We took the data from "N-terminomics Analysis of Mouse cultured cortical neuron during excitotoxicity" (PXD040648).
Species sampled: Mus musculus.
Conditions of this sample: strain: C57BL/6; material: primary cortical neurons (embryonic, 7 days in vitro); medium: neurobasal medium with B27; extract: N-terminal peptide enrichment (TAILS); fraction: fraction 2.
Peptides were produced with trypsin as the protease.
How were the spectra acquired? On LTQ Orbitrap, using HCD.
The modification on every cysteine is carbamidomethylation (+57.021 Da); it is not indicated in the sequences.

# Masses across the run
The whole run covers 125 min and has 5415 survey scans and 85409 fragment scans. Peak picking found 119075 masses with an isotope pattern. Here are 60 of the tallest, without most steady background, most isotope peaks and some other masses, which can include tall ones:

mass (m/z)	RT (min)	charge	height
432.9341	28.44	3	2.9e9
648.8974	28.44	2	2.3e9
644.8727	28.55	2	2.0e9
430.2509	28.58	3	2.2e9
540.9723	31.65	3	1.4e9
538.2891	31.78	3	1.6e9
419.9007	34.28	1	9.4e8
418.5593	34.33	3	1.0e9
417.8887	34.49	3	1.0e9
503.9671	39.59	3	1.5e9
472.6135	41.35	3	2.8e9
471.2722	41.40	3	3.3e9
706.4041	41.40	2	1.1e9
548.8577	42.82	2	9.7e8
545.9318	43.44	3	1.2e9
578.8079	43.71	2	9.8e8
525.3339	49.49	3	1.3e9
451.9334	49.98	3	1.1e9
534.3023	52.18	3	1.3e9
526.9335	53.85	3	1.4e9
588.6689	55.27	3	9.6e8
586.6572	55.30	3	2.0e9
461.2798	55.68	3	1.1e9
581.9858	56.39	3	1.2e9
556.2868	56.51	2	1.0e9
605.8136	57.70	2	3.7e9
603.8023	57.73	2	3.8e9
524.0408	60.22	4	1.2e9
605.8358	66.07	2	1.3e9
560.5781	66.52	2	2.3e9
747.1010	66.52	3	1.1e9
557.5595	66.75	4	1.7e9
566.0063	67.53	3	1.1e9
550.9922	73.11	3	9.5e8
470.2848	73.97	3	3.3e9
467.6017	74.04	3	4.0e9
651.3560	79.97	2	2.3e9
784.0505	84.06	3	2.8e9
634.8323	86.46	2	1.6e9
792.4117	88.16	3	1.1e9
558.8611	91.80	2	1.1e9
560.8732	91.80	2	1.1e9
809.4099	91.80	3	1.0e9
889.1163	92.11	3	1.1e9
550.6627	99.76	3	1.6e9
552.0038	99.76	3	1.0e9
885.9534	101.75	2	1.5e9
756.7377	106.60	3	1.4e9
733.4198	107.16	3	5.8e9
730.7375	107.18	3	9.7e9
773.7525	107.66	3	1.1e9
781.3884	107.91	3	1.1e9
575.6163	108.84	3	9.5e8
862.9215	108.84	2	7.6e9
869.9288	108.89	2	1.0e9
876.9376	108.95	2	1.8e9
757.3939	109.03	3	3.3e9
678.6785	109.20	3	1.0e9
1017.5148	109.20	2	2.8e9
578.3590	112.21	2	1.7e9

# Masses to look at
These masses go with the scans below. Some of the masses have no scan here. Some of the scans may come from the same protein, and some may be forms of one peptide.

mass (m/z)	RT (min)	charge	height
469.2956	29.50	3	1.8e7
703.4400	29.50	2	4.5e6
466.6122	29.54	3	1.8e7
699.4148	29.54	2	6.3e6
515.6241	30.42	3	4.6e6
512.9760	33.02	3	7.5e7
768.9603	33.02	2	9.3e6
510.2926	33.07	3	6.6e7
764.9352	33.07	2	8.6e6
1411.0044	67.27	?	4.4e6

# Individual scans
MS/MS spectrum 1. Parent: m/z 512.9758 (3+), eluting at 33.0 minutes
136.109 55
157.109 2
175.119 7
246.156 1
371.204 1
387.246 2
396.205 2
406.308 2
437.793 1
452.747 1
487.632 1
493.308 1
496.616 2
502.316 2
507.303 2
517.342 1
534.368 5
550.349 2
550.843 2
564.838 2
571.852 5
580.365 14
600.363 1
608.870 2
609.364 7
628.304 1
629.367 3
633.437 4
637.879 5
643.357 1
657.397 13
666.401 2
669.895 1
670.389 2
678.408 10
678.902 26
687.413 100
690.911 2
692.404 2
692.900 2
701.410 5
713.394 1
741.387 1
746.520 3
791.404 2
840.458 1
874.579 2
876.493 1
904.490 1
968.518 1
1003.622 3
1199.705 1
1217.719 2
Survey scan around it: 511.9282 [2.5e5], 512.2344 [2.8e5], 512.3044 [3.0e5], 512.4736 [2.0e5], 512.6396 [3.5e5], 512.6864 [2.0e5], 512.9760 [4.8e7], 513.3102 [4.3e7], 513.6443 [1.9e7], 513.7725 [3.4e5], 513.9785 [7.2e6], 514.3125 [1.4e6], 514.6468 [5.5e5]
Hits:
1. (me2+4)-MVDREQLVQK(me2+4)AR - probable, 90%
Ion assignments: 687.413 = y_11++ | 136.109 = a_1+ | 678.902 = y_11-NH3++ | 580.365 = y_9++ | 678.408 = y_11-H2O++ | 175.119 = y_1+ | 637.879 = y_10++ | 571.852 = y_9-NH3++ | 534.368 = y_4+ | 633.437 = y_5+ | 1003.622 = y_8+ | 629.367 = y_10-NH3++ | 746.520 = y_6+ | 874.579 = y_7+ | 396.205 = b_6++ | 502.316 = y_8++ | 507.303 = parent-NH3+++ | 406.308 = y_3+ | 157.109 = y_1-H2O+ | 387.246 = y_9+++ | 791.404 = b_6+ | 371.204 = int(VDR) | 246.156 = y_2+ | 517.342 = y_4-NH3+ | 904.490 = b_7+ | 452.747 = b_7++ | 493.308 = y_8-H2O++ | 437.793 = y_7++ | 876.493 = a_7+

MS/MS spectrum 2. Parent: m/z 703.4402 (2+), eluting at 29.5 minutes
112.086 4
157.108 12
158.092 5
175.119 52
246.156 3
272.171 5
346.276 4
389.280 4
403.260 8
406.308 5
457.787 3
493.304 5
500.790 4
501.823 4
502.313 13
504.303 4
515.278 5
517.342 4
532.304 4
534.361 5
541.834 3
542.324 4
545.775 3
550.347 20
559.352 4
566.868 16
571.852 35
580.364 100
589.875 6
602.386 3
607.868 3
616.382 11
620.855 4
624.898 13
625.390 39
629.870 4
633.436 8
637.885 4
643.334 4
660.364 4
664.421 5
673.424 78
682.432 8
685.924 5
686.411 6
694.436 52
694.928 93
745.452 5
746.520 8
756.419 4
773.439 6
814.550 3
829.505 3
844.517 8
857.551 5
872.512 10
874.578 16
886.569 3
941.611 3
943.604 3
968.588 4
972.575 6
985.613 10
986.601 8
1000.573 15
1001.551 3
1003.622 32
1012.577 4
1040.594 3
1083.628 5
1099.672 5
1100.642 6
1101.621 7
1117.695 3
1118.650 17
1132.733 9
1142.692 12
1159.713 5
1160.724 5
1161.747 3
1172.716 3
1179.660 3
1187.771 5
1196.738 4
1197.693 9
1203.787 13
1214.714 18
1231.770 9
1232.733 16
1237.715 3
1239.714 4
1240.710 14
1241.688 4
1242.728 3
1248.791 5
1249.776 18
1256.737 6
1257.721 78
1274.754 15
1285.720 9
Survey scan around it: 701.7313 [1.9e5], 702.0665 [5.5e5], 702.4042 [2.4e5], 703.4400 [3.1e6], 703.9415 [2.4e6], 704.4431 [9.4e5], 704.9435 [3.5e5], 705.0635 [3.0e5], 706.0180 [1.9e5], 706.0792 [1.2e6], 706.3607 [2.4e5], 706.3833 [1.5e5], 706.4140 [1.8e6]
Compared with scan 1, this peptide measures about 131.04 Da lighter. Recurring here: that scan's y_4+, y_5+, y_6+, y_7+, y_8+, y_8++, y_9++ and y_10++. Shifted by that mass: that scan's b_6+ to 660.364 (b_5+ here), b_7+ to 773.439 (b_6+ here).
Hits:
1. (me2+4)-VDREQLVQK(me2+4)AR - probable, 90%
Ion assignments: 580.364 = y_9++ | 694.928 = parent-NH3++ | 1257.721 = y_10-NH3+ | 694.436 = parent-H2O++ | 175.119 = y_1+ | 1003.622 = y_8+ | 874.578 = y_7+ | 1274.754 = y_10+ | 1000.573 = b_8+ | 502.313 = y_8++ | 157.108 = y_1-H2O+ | 616.382 = b_10++ | 985.613 = y_8-H2O+ | 872.512 = b_7+ | 1132.733 = a_9+ | 1231.770 = b_10+ | 403.260 = b_3+ | 746.520 = y_6+ | 986.601 = y_8-NH3+ | 633.436 = y_5+ | 844.517 = a_7+ | 972.575 = a_8+ | 773.439 = b_6+ | 1256.737 = y_10-H2O+ | 1160.724 = b_9+ | 406.308 = y_3+ | 1159.713 = y_9+ | 745.452 = a_6+ | 515.278 = b_4-NH3+ | 158.092 = y_1-NH3+ | 493.304 = y_8-H2O++ | 534.361 = y_4+ | 857.551 = y_7-NH3+ | 500.790 = b_8++ | 517.342 = y_4-NH3+ | 532.304 = b_4+ | 637.885 = y_10++ | 112.086 = immonium R-NH3 | 660.364 = b_5+ | 389.280 = y_3-NH3+ | 756.419 = b_6-NH3+ | 643.334 = b_5-NH3+ | 246.156 = y_2+ | 607.868 = b_10-NH3++

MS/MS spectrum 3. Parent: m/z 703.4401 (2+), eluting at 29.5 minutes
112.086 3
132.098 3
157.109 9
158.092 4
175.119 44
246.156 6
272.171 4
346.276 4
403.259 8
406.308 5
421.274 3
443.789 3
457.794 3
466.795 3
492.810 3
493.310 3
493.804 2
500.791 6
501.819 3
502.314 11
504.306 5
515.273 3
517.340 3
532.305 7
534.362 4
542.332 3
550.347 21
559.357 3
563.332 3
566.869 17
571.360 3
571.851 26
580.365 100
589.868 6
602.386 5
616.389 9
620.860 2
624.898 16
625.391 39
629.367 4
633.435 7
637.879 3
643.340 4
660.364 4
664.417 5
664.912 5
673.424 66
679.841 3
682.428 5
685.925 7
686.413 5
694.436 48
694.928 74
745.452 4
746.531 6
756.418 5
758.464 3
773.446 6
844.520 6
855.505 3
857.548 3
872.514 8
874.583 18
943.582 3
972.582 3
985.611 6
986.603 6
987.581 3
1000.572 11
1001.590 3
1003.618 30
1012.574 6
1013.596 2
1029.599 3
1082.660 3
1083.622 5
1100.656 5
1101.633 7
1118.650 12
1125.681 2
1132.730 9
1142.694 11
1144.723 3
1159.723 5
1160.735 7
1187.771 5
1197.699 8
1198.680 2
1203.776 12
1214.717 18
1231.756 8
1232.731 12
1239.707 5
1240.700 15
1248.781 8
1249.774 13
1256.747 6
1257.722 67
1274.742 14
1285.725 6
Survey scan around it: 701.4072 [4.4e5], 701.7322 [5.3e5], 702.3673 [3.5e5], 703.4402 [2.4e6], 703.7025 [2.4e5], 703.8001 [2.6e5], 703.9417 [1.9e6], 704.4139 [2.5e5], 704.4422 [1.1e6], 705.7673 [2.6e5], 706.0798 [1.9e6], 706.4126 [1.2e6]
Same precursor as scan 2 and at about the same time. Shared peaks include scan 2's y_5+, y_7+, y_8+, y_8++, y_9+, y_9++, y_10+ and y_10++.
Hits:
1. (me2+4)-VDREQLVQK(me2+4)AR - probable, 90%
Ion assignments: 580.365 = y_9++ | 694.928 = parent-NH3++ | 1257.722 = y_10-NH3+ | 694.436 = parent-H2O++ | 175.119 = y_1+ | 1003.618 = y_8+ | 874.583 = y_7+ | 1274.742 = y_10+ | 1000.572 = b_8+ | 502.314 = y_8++ | 616.389 = b_10++ | 157.109 = y_1-H2O+ | 1132.730 = a_9+ | 872.514 = b_7+ | 403.259 = b_3+ | 1231.756 = b_10+ | 532.305 = b_4+ | 633.435 = y_5+ | 1160.735 = b_9+ | 246.156 = y_2+ | 1256.747 = y_10-H2O+ | 985.611 = y_8-H2O+ | 500.791 = b_8++ | 773.446 = b_6+ | 844.520 = a_7+ | 986.603 = y_8-NH3+ | 756.418 = b_6-NH3+ | 1159.723 = y_9+ | 406.308 = y_3+ | 504.306 = a_4+ | 158.092 = y_1-NH3+ | 534.362 = y_4+ | 660.364 = b_5+ | 629.367 = y_10-NH3++ | 745.452 = a_6+ | 643.340 = b_5-NH3+ | 857.548 = y_7-NH3+ | 515.273 = b_4-NH3+ | 972.582 = a_8+ | 517.340 = y_4-NH3+ | 112.086 = immonium R-NH3 | 493.310 = y_8-H2O++ | 571.360 = y_9-H2O++ | 637.879 = y_10++ | 493.804 = y_8-NH3++

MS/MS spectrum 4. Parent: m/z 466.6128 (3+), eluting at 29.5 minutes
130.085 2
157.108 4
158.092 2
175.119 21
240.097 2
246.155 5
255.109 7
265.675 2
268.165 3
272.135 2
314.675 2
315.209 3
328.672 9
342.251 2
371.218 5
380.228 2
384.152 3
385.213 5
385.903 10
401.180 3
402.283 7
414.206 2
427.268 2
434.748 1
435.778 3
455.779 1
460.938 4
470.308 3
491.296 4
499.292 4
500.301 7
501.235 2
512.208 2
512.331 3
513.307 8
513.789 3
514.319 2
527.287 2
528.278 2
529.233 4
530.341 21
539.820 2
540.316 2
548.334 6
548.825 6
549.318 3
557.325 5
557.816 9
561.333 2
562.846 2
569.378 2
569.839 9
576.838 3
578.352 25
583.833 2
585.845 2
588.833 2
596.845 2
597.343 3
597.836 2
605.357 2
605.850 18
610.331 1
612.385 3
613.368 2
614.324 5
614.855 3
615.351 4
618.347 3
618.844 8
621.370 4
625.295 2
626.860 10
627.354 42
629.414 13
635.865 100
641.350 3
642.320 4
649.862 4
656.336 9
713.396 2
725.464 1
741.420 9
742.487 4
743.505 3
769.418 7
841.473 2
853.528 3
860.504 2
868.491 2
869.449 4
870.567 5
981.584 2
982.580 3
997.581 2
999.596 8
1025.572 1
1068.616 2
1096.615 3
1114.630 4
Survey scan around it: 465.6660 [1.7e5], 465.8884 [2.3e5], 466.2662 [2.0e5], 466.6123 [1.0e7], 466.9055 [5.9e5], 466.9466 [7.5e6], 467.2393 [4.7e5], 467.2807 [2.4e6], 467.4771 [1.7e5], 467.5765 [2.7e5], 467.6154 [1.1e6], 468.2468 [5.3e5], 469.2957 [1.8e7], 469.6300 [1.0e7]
Hits:
1. (me2)-VDREQLVQK(me2)AR - probable, 90%
Ion assignments: 635.865 = y_10++ | 627.354 = y_10-NH3++ | 578.352 = y_9++ | 175.119 = y_1+ | 530.341 = y_4+ | 629.414 = y_5+ | 385.903 = y_9+++ | 626.860 = y_10-H2O++ | 569.839 = y_9-NH3++ | 741.420 = a_6+ | 656.336 = b_5+ | 328.672 = b_5++ | 999.596 = y_8+ | 402.283 = y_3+ | 500.301 = y_8++ | 769.418 = b_6+ | 385.213 = b_6++ | 246.155 = y_2+ | 742.487 = y_6+ | 491.296 = y_8-H2O++ | 157.108 = y_1-H2O+ | 460.938 = parent-NH3+++ | 529.233 = int(DREQ) | 401.180 = int(DRE) | 435.778 = y_7++ | 512.331 = y_4-H2O+ | 853.528 = y_7-NH3+ | 315.209 = y_5++ | 612.385 = y_5-NH3+ | 576.838 = b_9++ | 982.580 = y_8-H2O+ M+1 | 265.675 = y_4++ | 272.135 = int(DR) | 981.584 = y_8-H2O+ | 868.491 = b_7+ | 158.092 = y_1-NH3+ | 427.268 = y_7-NH3++ | 528.278 = b_4+ | 434.748 = b_7++ | 725.464 = y_6-NH3+

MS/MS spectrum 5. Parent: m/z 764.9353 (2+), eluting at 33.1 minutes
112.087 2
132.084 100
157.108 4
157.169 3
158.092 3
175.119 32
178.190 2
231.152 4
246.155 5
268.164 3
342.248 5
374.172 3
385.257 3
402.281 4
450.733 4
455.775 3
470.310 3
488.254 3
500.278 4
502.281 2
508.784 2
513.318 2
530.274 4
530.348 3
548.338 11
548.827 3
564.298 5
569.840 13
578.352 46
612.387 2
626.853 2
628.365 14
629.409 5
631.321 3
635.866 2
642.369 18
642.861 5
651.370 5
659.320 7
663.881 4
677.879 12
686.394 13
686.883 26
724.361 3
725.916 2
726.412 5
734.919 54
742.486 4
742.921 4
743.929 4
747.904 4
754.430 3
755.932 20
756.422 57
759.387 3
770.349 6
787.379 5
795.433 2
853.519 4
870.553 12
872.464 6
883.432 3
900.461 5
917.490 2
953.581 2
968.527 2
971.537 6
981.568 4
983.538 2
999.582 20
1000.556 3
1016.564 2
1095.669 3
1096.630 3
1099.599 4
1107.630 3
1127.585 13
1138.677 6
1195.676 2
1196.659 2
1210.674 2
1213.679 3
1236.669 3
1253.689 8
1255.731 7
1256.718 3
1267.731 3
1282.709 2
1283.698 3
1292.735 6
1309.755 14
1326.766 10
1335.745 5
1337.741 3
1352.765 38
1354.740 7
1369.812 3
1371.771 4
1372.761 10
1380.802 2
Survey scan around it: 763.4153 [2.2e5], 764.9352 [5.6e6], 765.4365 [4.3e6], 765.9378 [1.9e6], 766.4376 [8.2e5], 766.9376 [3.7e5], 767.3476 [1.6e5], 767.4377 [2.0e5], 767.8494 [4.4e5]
Compared with scan 4, this peptide measures about 131.04 Da heavier. The peaks in common include that scan's y_2+, y_3+, y_4+, y_5+, y_6+, y_8+, y_9++ and y_10++. Shifted by that mass, divided by the ion's charge: scan 4's b_4+ to 659.320 (b_5+ here), b_5+ to 787.379 (b_6+ here), b_6+ to 900.461 (b_7+ here), b_6++ to 450.733 (b_7++ here), b_9++ to 642.369 (b_10++ here).
Hits:
1. (me2)-MVDREQLVQK(me2)AR - probable, 90%
Ion assignments: 132.084 = a_1+ | 756.422 = parent-NH3++ | 578.352 = y_9++ | 1352.765 = y_11-NH3+ | 175.119 = y_1+ | 999.582 = y_8+ | 755.932 = parent-H2O++ | 642.369 = b_10++ | 569.840 = y_9-NH3++ | 1127.585 = b_9+ | 677.879 = b_11++ | 870.553 = y_7+ | 1253.689 = y_10-NH3+ | 1354.740 = b_11+ | 659.320 = b_5+ | 770.349 = b_6-NH3+ | 1138.677 = y_9-NH3+ | 872.464 = a_7+ | 900.461 = b_7+ | 629.409 = y_5+ | 246.155 = y_2+ | 564.298 = b_9++ | 787.379 = b_6+ | 853.519 = y_7-NH3+ | 1099.599 = a_9+ | 231.152 = a_2+ | 402.281 = y_3+ | 450.733 = b_7++ | 742.486 = y_6+ | 530.274 = b_4+ | 157.108 = y_1-H2O+ | 883.432 = b_7-NH3+ | 759.387 = a_6+ | 158.092 = y_1-NH3+ | 1283.698 = b_10+ | 374.172 = b_3+ | 530.348 = y_4+ | 385.257 = y_3-NH3+ | 1337.741 = b_11-NH3+ | 631.321 = a_5+ | 635.866 = y_10++ | 513.318 = y_4-NH3+ | 112.087 = immonium R-NH3 | 502.281 = a_4+ | 612.387 = y_5-NH3+ | 626.853 = y_10-H2O++

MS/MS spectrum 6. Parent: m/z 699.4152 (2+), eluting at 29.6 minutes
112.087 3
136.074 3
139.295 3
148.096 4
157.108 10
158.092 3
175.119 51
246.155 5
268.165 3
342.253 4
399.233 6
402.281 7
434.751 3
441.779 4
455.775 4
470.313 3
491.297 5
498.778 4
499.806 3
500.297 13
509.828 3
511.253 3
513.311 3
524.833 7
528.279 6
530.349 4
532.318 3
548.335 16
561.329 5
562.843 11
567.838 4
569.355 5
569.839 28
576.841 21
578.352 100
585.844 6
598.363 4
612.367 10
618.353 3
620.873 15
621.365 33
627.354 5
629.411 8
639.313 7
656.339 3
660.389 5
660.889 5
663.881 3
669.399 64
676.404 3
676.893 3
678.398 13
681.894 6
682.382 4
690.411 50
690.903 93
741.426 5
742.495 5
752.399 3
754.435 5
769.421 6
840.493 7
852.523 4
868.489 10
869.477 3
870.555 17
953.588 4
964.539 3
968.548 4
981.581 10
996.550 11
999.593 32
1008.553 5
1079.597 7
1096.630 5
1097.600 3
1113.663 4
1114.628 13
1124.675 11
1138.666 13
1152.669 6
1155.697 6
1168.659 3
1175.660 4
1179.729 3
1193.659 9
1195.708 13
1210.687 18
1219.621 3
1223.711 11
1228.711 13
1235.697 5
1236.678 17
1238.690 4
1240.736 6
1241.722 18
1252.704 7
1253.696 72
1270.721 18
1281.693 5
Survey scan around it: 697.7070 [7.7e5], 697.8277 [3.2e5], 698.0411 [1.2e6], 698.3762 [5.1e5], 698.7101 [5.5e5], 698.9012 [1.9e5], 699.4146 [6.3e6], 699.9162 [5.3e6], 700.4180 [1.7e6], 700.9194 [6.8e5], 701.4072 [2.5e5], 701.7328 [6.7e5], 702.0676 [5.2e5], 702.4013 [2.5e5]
Same neutral mass as scan 4, in a different charge state and at about the same time. The peaks in common include scan 4's y_2+, y_3+, y_4+, y_5+, y_6+, y_8+, y_8++ and y_9++.
Hits:
1. (me2)-VDREQLVQK(me2)AR - probable, 90%
Ion assignments: 578.352 = y_9++ | 690.903 = parent-NH3++ | 1253.696 = y_10-NH3+ | 175.119 = y_1+ | 690.411 = parent-H2O++ | 999.593 = y_8+ | 569.839 = y_9-NH3++ | 576.841 = b_9++ | 1270.721 = y_10+ | 870.555 = y_7+ | 500.297 = y_8++ | 1138.666 = y_9-NH3+ | 996.550 = b_8+ | 1124.675 = a_9+ | 1223.711 = b_10+ | 868.489 = b_7+ | 612.367 = b_10++ | 157.108 = y_1-H2O+ | 981.581 = y_8-H2O+ | 629.411 = y_5+ | 840.493 = a_7+ | 1252.704 = y_10-H2O+ | 639.313 = b_5-NH3+ | 402.281 = y_3+ | 769.421 = b_6+ | 399.233 = b_3+ | 1155.697 = y_9+ | 1152.669 = b_9+ | 528.279 = b_4+ | 741.426 = a_6+ | 742.495 = y_6+ | 627.354 = y_10-NH3++ | 246.155 = y_2+ | 569.355 = y_9-H2O++ | 491.297 = y_8-H2O++ | 968.548 = a_8+ | 498.778 = b_8++ | 567.838 = b_9-H2O++ | 530.349 = y_4+ | 656.339 = b_5+ | 511.253 = b_4-NH3+ | 513.311 = y_4-NH3+ | 112.087 = immonium R-NH3 | 158.092 = y_1-NH3+ | 434.751 = b_7++ | 752.399 = b_6-NH3+

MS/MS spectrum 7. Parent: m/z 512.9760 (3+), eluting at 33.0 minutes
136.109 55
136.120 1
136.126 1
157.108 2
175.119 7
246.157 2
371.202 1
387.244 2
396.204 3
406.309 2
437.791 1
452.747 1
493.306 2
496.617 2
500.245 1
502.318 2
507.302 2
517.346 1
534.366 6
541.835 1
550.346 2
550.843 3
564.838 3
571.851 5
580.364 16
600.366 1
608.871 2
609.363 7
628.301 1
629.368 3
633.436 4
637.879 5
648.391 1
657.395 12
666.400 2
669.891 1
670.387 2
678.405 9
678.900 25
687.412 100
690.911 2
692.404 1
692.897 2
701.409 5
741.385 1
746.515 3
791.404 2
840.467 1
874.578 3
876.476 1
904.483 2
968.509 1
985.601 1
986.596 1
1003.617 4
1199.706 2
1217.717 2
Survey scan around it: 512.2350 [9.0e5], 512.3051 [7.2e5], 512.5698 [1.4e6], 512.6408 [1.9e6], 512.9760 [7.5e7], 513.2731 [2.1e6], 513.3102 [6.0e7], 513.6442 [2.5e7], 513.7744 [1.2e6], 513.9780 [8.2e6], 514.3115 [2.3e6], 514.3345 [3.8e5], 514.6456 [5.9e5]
Same precursor as scan 1 and at about the same time. Recurring here: that scan's y_7+, y_7++, y_8+, y_8++, y_9++, y_9+++, y_10++ and y_11++.
Hits:
1. (me2+4)-MVDREQLVQK(me2+4)AR - probable, 90%
Ion assignments: 687.412 = y_11++ | 136.109 = a_1+ | 678.900 = y_11-NH3++ | 580.364 = y_9++ | 678.405 = y_11-H2O++ | 175.119 = y_1+ | 534.366 = y_4+ | 637.879 = y_10++ | 571.851 = y_9-NH3++ | 633.436 = y_5+ | 1003.617 = y_8+ | 629.368 = y_10-NH3++ | 396.204 = b_6++ | 874.578 = y_7+ | 746.515 = y_6+ | 507.302 = parent-NH3+++ | 406.309 = y_3+ | 387.244 = y_9+++ | 502.318 = y_8++ | 791.404 = b_6+ | 904.483 = b_7+ | 493.306 = y_8-H2O++ | 246.157 = y_2+ | 157.108 = y_1-H2O+ | 452.747 = b_7++ | 986.596 = y_8-NH3+ | 371.202 = int(VDR) | 500.245 = int(VDRE) | 985.601 = y_8-H2O+ | 437.791 = y_7++

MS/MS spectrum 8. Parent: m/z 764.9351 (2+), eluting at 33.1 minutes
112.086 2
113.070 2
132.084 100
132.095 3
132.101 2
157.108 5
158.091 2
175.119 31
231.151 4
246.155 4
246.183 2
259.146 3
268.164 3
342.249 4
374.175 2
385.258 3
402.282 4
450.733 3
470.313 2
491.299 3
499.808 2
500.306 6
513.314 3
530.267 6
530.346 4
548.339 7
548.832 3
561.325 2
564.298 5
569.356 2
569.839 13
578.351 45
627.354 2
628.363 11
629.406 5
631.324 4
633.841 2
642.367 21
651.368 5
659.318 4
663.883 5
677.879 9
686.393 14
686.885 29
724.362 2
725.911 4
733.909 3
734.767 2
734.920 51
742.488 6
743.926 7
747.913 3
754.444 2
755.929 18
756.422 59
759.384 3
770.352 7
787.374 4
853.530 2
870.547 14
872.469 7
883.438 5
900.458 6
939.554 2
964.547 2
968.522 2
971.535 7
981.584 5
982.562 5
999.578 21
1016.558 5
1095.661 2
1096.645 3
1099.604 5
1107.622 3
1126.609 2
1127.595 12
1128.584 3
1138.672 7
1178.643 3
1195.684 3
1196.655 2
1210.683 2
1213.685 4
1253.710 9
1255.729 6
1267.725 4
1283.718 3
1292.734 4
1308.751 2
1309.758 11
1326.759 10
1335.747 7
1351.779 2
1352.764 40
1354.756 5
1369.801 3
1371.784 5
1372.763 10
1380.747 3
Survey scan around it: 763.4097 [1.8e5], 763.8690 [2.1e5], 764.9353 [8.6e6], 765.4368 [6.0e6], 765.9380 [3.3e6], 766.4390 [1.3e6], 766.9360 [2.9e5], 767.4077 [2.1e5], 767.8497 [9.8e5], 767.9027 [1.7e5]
The same precursor as scan 5 and at about the same time. Shared peaks include scan 5's y_2+, y_3+, y_4+, y_5+, y_6+, y_7+, y_8+ and y_9++.
Hits:
1. (me2)-MVDREQLVQK(me2)AR - probable, 90%
Ion assignments: 132.084 = a_1+ | 756.422 = parent-NH3++ | 578.351 = y_9++ | 1352.764 = y_11-NH3+ | 175.119 = y_1+ | 999.578 = y_8+ | 642.367 = b_10++ | 755.929 = parent-H2O++ | 870.547 = y_7+ | 569.839 = y_9-NH3++ | 1127.595 = b_9+ | 1326.759 = a_11+ | 677.879 = b_11++ | 1253.710 = y_10-NH3+ | 872.469 = a_7+ | 770.352 = b_6-NH3+ | 1138.672 = y_9-NH3+ | 530.267 = b_4+ | 900.458 = b_7+ | 742.488 = y_6+ | 500.306 = y_8++ | 157.108 = y_1-H2O+ | 981.584 = y_8-H2O+ | 629.406 = y_5+ | 1354.756 = b_11+ | 883.438 = b_7-NH3+ | 982.562 = y_8-NH3+ | 564.298 = b_9++ | 659.318 = b_5+ | 231.151 = a_2+ | 246.155 = y_2+ | 402.282 = y_3+ | 631.324 = a_5+ | 787.374 = b_6+ | 530.346 = y_4+ | 450.733 = b_7++ | 259.146 = b_2+ | 513.314 = y_4-NH3+ | 491.299 = y_8-H2O++ | 759.384 = a_6+ | 1283.718 = b_10+ | 1369.801 = y_11+ | 385.258 = y_3-NH3+ | 158.091 = y_1-NH3+ | 374.175 = b_3+ | 112.086 = immonium R-NH3 | 853.530 = y_7-NH3+ | 627.354 = y_10-NH3++ | 569.356 = y_9-H2O++ | 633.841 = b_10-NH3++ | 1351.779 = y_11-H2O+

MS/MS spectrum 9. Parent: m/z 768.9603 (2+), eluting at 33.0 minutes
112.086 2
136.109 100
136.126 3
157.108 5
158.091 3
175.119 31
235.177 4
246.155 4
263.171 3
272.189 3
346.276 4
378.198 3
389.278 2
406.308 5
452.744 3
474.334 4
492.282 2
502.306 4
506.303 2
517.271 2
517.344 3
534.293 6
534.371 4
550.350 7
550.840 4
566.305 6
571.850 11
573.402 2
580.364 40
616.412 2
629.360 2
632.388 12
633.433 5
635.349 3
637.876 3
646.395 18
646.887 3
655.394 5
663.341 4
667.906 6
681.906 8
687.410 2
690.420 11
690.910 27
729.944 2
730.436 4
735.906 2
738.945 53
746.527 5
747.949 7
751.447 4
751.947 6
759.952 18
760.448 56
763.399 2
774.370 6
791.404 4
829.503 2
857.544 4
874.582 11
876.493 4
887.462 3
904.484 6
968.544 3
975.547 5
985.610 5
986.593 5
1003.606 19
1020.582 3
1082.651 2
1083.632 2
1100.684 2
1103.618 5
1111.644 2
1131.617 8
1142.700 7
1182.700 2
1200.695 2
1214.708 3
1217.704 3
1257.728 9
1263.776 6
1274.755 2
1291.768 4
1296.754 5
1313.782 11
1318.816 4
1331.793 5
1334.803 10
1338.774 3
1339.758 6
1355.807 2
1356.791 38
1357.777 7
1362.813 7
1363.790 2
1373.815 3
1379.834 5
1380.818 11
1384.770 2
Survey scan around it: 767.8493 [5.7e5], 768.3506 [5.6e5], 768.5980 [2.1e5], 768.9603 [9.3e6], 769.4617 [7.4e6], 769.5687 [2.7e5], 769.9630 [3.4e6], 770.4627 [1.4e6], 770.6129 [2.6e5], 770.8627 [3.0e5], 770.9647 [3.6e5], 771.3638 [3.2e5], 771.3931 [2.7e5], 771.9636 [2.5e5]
The same neutral mass as scan 7, in a different charge state and at about the same time. The peaks in common include scan 7's y_5+, y_6+, y_7+, y_8+, y_8++, y_9++, y_10++ and y_11++.
Hits:
1. (me2+4)-MVDREQLVQK(me2+4)AR - probable, 90%
Ion assignments: 136.109 = a_1+ | 760.448 = parent-NH3++ | 580.364 = y_9++ | 1356.791 = y_11-NH3+ | 175.119 = y_1+ | 1003.606 = y_8+ | 646.395 = b_10++ | 759.952 = parent-H2O++ | 874.582 = y_7+ | 571.850 = y_9-NH3++ | 1334.803 = a_11+ | 1257.728 = y_10-NH3+ | 1131.617 = b_9+ | 681.906 = b_11++ | 1362.813 = b_11+ | 1142.700 = y_9-NH3+ | 1263.776 = a_10+ | 566.305 = b_9++ | 904.484 = b_7+ | 774.370 = b_6-NH3+ | 534.293 = b_4+ | 157.108 = y_1-H2O+ | 746.527 = y_6+ | 633.433 = y_5+ | 1103.618 = a_9+ | 986.593 = y_8-NH3+ | 406.308 = y_3+ | 985.610 = y_8-H2O+ | 235.177 = a_2+ | 1291.768 = b_10+ | 876.493 = a_7+ | 857.544 = y_7-NH3+ | 246.155 = y_2+ | 502.306 = y_8++ | 663.341 = b_5+ | 534.371 = y_4+ | 791.404 = b_6+ | 887.462 = b_7-NH3+ | 635.349 = a_5+ | 452.744 = b_7++ | 158.091 = y_1-NH3+ | 637.876 = y_10++ | 1373.815 = y_11+ | 378.198 = b_3+ | 263.171 = b_2+ | 517.344 = y_4-NH3+ | 1274.755 = y_10+ | 517.271 = b_4-NH3+ | 687.410 = y_11++ | 506.303 = a_4+ | 112.086 = immonium R-NH3 | 389.278 = y_3-NH3+ | 629.360 = y_10-NH3++ | 616.412 = y_5-NH3+ | 1355.807 = y_11-H2O+

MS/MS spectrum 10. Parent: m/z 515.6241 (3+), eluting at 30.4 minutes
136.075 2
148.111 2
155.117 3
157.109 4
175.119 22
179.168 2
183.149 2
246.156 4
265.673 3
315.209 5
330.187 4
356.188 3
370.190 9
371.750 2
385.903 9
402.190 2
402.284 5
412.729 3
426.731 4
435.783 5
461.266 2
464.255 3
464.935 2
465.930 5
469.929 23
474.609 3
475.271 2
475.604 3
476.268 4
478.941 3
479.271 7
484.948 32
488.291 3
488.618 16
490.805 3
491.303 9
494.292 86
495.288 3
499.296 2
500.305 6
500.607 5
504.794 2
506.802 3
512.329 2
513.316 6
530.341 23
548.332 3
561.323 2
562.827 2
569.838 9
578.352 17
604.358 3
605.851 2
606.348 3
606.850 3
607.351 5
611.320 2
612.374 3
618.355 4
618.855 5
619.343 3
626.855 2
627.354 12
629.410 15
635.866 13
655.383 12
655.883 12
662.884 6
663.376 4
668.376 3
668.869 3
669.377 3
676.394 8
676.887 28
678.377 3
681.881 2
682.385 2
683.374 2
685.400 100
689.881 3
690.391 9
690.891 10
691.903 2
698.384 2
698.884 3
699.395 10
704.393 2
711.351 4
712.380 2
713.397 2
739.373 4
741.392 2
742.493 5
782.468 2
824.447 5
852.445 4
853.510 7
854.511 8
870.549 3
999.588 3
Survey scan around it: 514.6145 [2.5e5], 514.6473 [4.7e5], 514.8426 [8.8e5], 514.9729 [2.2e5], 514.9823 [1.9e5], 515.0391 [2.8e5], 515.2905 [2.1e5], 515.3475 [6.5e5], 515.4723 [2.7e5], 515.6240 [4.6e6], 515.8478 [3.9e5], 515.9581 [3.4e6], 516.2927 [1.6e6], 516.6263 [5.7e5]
Compared with scan 5, this peptide measures about 15.99 Da heavier. Shared peaks include that scan's y_3+, y_4+, y_5+, y_6+, y_7+, y_8+, y_9++ and y_10++.
Hits:
1. (me2)-M(ox)VDREQLVQK(me2)AR - probable, 90%
Ion assignments: 685.400 = y_11++ | 494.292 = parent-CH4SO+++ | 676.887 = y_11-NH3++ | 530.341 = y_4+ | 175.119 = y_1+ | 578.352 = y_9++ | 629.410 = y_5+ | 635.866 = y_10++ | 627.354 = y_10-NH3++ | 569.838 = y_9-NH3++ | 385.903 = y_9+++ | 676.394 = y_11-H2O++ | 513.316 = y_4-NH3+ | 500.305 = y_8++ | 402.284 = y_3+ | 315.209 = y_5++ | 742.493 = y_6+ | 435.783 = y_7++ | 739.373 = b_6-CH4SO+ | 157.109 = y_1-H2O+ | 246.156 = y_2+ | 870.549 = y_7+ | 265.673 = y_4++ | 999.588 = y_8+ | 611.320 = b_5-CH4SO+ | 626.855 = y_10-H2O++ | 371.750 = y_6++ | 402.190 = b_6++ | 512.329 = y_4-H2O+

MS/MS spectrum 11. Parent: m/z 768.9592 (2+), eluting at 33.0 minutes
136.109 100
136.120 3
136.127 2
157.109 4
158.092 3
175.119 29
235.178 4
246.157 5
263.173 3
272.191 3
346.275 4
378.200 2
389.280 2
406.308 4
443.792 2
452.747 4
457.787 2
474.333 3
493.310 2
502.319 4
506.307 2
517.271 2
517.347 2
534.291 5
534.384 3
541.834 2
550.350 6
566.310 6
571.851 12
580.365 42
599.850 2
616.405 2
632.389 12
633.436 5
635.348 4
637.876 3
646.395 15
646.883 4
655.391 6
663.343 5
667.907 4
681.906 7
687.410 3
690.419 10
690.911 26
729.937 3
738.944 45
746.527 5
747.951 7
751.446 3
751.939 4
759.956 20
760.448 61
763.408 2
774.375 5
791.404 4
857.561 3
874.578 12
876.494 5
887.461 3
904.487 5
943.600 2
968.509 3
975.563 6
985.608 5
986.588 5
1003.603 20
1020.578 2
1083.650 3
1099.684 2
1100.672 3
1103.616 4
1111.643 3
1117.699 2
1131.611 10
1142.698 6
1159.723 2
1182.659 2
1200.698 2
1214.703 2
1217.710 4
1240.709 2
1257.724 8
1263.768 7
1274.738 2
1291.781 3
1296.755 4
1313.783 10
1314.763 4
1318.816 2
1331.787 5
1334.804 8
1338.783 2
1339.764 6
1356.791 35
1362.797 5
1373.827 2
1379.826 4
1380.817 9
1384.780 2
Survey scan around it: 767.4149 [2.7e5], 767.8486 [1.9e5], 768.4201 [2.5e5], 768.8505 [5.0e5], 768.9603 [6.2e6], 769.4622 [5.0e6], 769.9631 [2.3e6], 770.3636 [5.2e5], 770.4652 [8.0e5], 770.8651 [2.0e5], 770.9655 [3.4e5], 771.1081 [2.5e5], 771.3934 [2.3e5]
The same neutral mass as scan 1, at another charge and at about the same time. Shared peaks include that scan's y_3+, y_5+, y_6+, y_7+, y_8++, y_9++, y_10++ and y_11++.
Hits:
1. (me2+4)-MVDREQLVQK(me2+4)AR - probable, 90%
Ion assignments: 136.109 = a_1+ | 760.448 = parent-NH3++ | 580.365 = y_9++ | 1356.791 = y_11-NH3+ | 175.119 = y_1+ | 759.956 = parent-H2O++ | 646.395 = b_10++ | 874.578 = y_7+ | 571.851 = y_9-NH3++ | 1131.611 = b_9+ | 1334.804 = a_11+ | 1257.724 = y_10-NH3+ | 681.906 = b_11++ | 1263.768 = a_10+ | 1142.698 = y_9-NH3+ | 566.310 = b_9++ | 986.588 = y_8-NH3+ | 904.487 = b_7+ | 774.375 = b_6-NH3+ | 1362.797 = b_11+ | 985.608 = y_8-H2O+ | 633.436 = y_5+ | 876.494 = a_7+ | 663.343 = b_5+ | 746.527 = y_6+ | 246.157 = y_2+ | 1103.616 = a_9+ | 635.348 = a_5+ | 157.109 = y_1-H2O+ | 502.319 = y_8++ | 406.308 = y_3+ | 235.178 = a_2+ | 452.747 = b_7++ | 791.404 = b_6+ | 1291.781 = b_10+ | 857.561 = y_7-NH3+ | 887.461 = b_7-NH3+ | 687.410 = y_11++ | 263.173 = b_2+ | 158.092 = y_1-NH3+ | 637.876 = y_10++ | 493.310 = y_8-H2O++ | 1373.827 = y_11+ | 517.347 = y_4-NH3+ | 378.200 = b_3+ | 389.280 = y_3-NH3+ | 616.405 = y_5-NH3+ | 1274.738 = y_10+ | 1159.723 = y_9+ | 763.408 = a_6+ | 517.271 = b_4-NH3+

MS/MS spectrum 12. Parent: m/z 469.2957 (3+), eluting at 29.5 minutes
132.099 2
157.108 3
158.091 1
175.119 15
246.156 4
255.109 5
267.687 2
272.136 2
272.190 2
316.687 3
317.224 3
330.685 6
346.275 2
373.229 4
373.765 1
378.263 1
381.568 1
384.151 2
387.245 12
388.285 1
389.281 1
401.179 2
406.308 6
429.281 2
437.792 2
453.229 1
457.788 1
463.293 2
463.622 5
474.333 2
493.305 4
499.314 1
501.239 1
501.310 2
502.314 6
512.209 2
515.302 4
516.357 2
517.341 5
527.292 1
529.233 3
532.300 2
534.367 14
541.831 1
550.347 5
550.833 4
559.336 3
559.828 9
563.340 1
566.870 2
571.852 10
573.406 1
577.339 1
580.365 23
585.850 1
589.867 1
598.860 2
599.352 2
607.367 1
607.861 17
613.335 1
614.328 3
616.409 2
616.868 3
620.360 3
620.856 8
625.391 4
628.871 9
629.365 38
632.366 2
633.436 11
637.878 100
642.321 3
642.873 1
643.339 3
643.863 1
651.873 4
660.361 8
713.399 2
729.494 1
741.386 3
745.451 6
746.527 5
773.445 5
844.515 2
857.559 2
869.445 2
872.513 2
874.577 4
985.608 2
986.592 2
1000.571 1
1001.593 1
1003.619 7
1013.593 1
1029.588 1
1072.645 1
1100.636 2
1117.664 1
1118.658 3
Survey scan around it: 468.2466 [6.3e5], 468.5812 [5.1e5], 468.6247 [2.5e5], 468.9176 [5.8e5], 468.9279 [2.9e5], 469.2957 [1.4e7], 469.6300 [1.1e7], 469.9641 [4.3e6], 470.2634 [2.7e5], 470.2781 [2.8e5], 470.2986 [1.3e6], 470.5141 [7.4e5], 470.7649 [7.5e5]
The same neutral mass as scan 3, at another charge and at about the same time. The peaks in common include that scan's y_3+, y_4+, y_5+, y_7+, y_8+, y_8++, y_9++ and y_10++.
Hits:
1. (me2+4)-VDREQLVQK(me2+4)AR - probable, 90%
Ion assignments: 637.878 = y_10++ | 629.365 = y_10-NH3++ | 580.365 = y_9++ | 175.119 = y_1+ | 534.367 = y_4+ | 387.245 = y_9+++ | 633.436 = y_5+ | 628.871 = y_10-H2O++ | 660.361 = b_5+ | 1003.619 = y_8+ | 330.685 = b_5++ | 502.314 = y_8++ | 406.308 = y_3+ | 745.451 = a_6+ | 773.445 = b_6+ | 463.622 = parent-NH3+++ | 517.341 = y_4-NH3+ | 874.577 = y_7+ | 246.156 = y_2+ | 493.305 = y_8-H2O++ | 157.108 = y_1-H2O+ | 529.233 = int(DREQ) | 317.224 = y_5++ | 643.339 = b_5-NH3+ | 437.792 = y_7++ | 616.409 = y_5-NH3+ | 463.293 = parent-H2O+++ | 429.281 = y_7-NH3++ | 857.559 = y_7-NH3+ | 516.357 = y_4-H2O+ | 401.179 = int(DRE) | 267.687 = y_4++ | 272.136 = int(DR) | 986.592 = y_8-NH3+ | 985.608 = y_8-H2O+ | 872.513 = b_7+ | 632.366 = a_5+ | 532.300 = b_4+ | 844.515 = a_7+ | 729.494 = y_6-NH3+ | 158.091 = y_1-NH3+ | 373.765 = y_6++ | 389.281 = y_3-NH3+ | 1000.571 = b_8+ | 388.285 = int(VQK(me2+4)) | 527.292 = int(REQL)

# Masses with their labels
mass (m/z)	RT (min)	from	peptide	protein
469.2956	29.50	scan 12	(me2+4)-VDREQLVQK(me2+4)AR	Ywhag
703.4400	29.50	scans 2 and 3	(me2+4)-VDREQLVQK(me2+4)AR	Ywhag
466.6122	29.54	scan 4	(me2)-VDREQLVQK(me2)AR	Ywhag
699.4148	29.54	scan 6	(me2)-VDREQLVQK(me2)AR	Ywhag
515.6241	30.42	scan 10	(me2)-M(ox)VDREQLVQK(me2)AR	Ywhag
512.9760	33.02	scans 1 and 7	(me2+4)-MVDREQLVQK(me2+4)AR	Ywhag
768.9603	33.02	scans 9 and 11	(me2+4)-MVDREQLVQK(me2+4)AR	Ywhag
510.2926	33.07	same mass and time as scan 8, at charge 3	(me2)-MVDREQLVQK(me2)AR	Ywhag
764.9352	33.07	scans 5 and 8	(me2)-MVDREQLVQK(me2)AR	Ywhag
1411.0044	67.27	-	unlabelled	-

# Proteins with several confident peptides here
- Scans 1, 2, 3, 4, 5, 6, 7, 8, 9, 10, 11 and 12: 2 peptides of 14-3-3 protein gamma (Ywhag, P61982). These scans cover residues 1-12 of its 247 residues.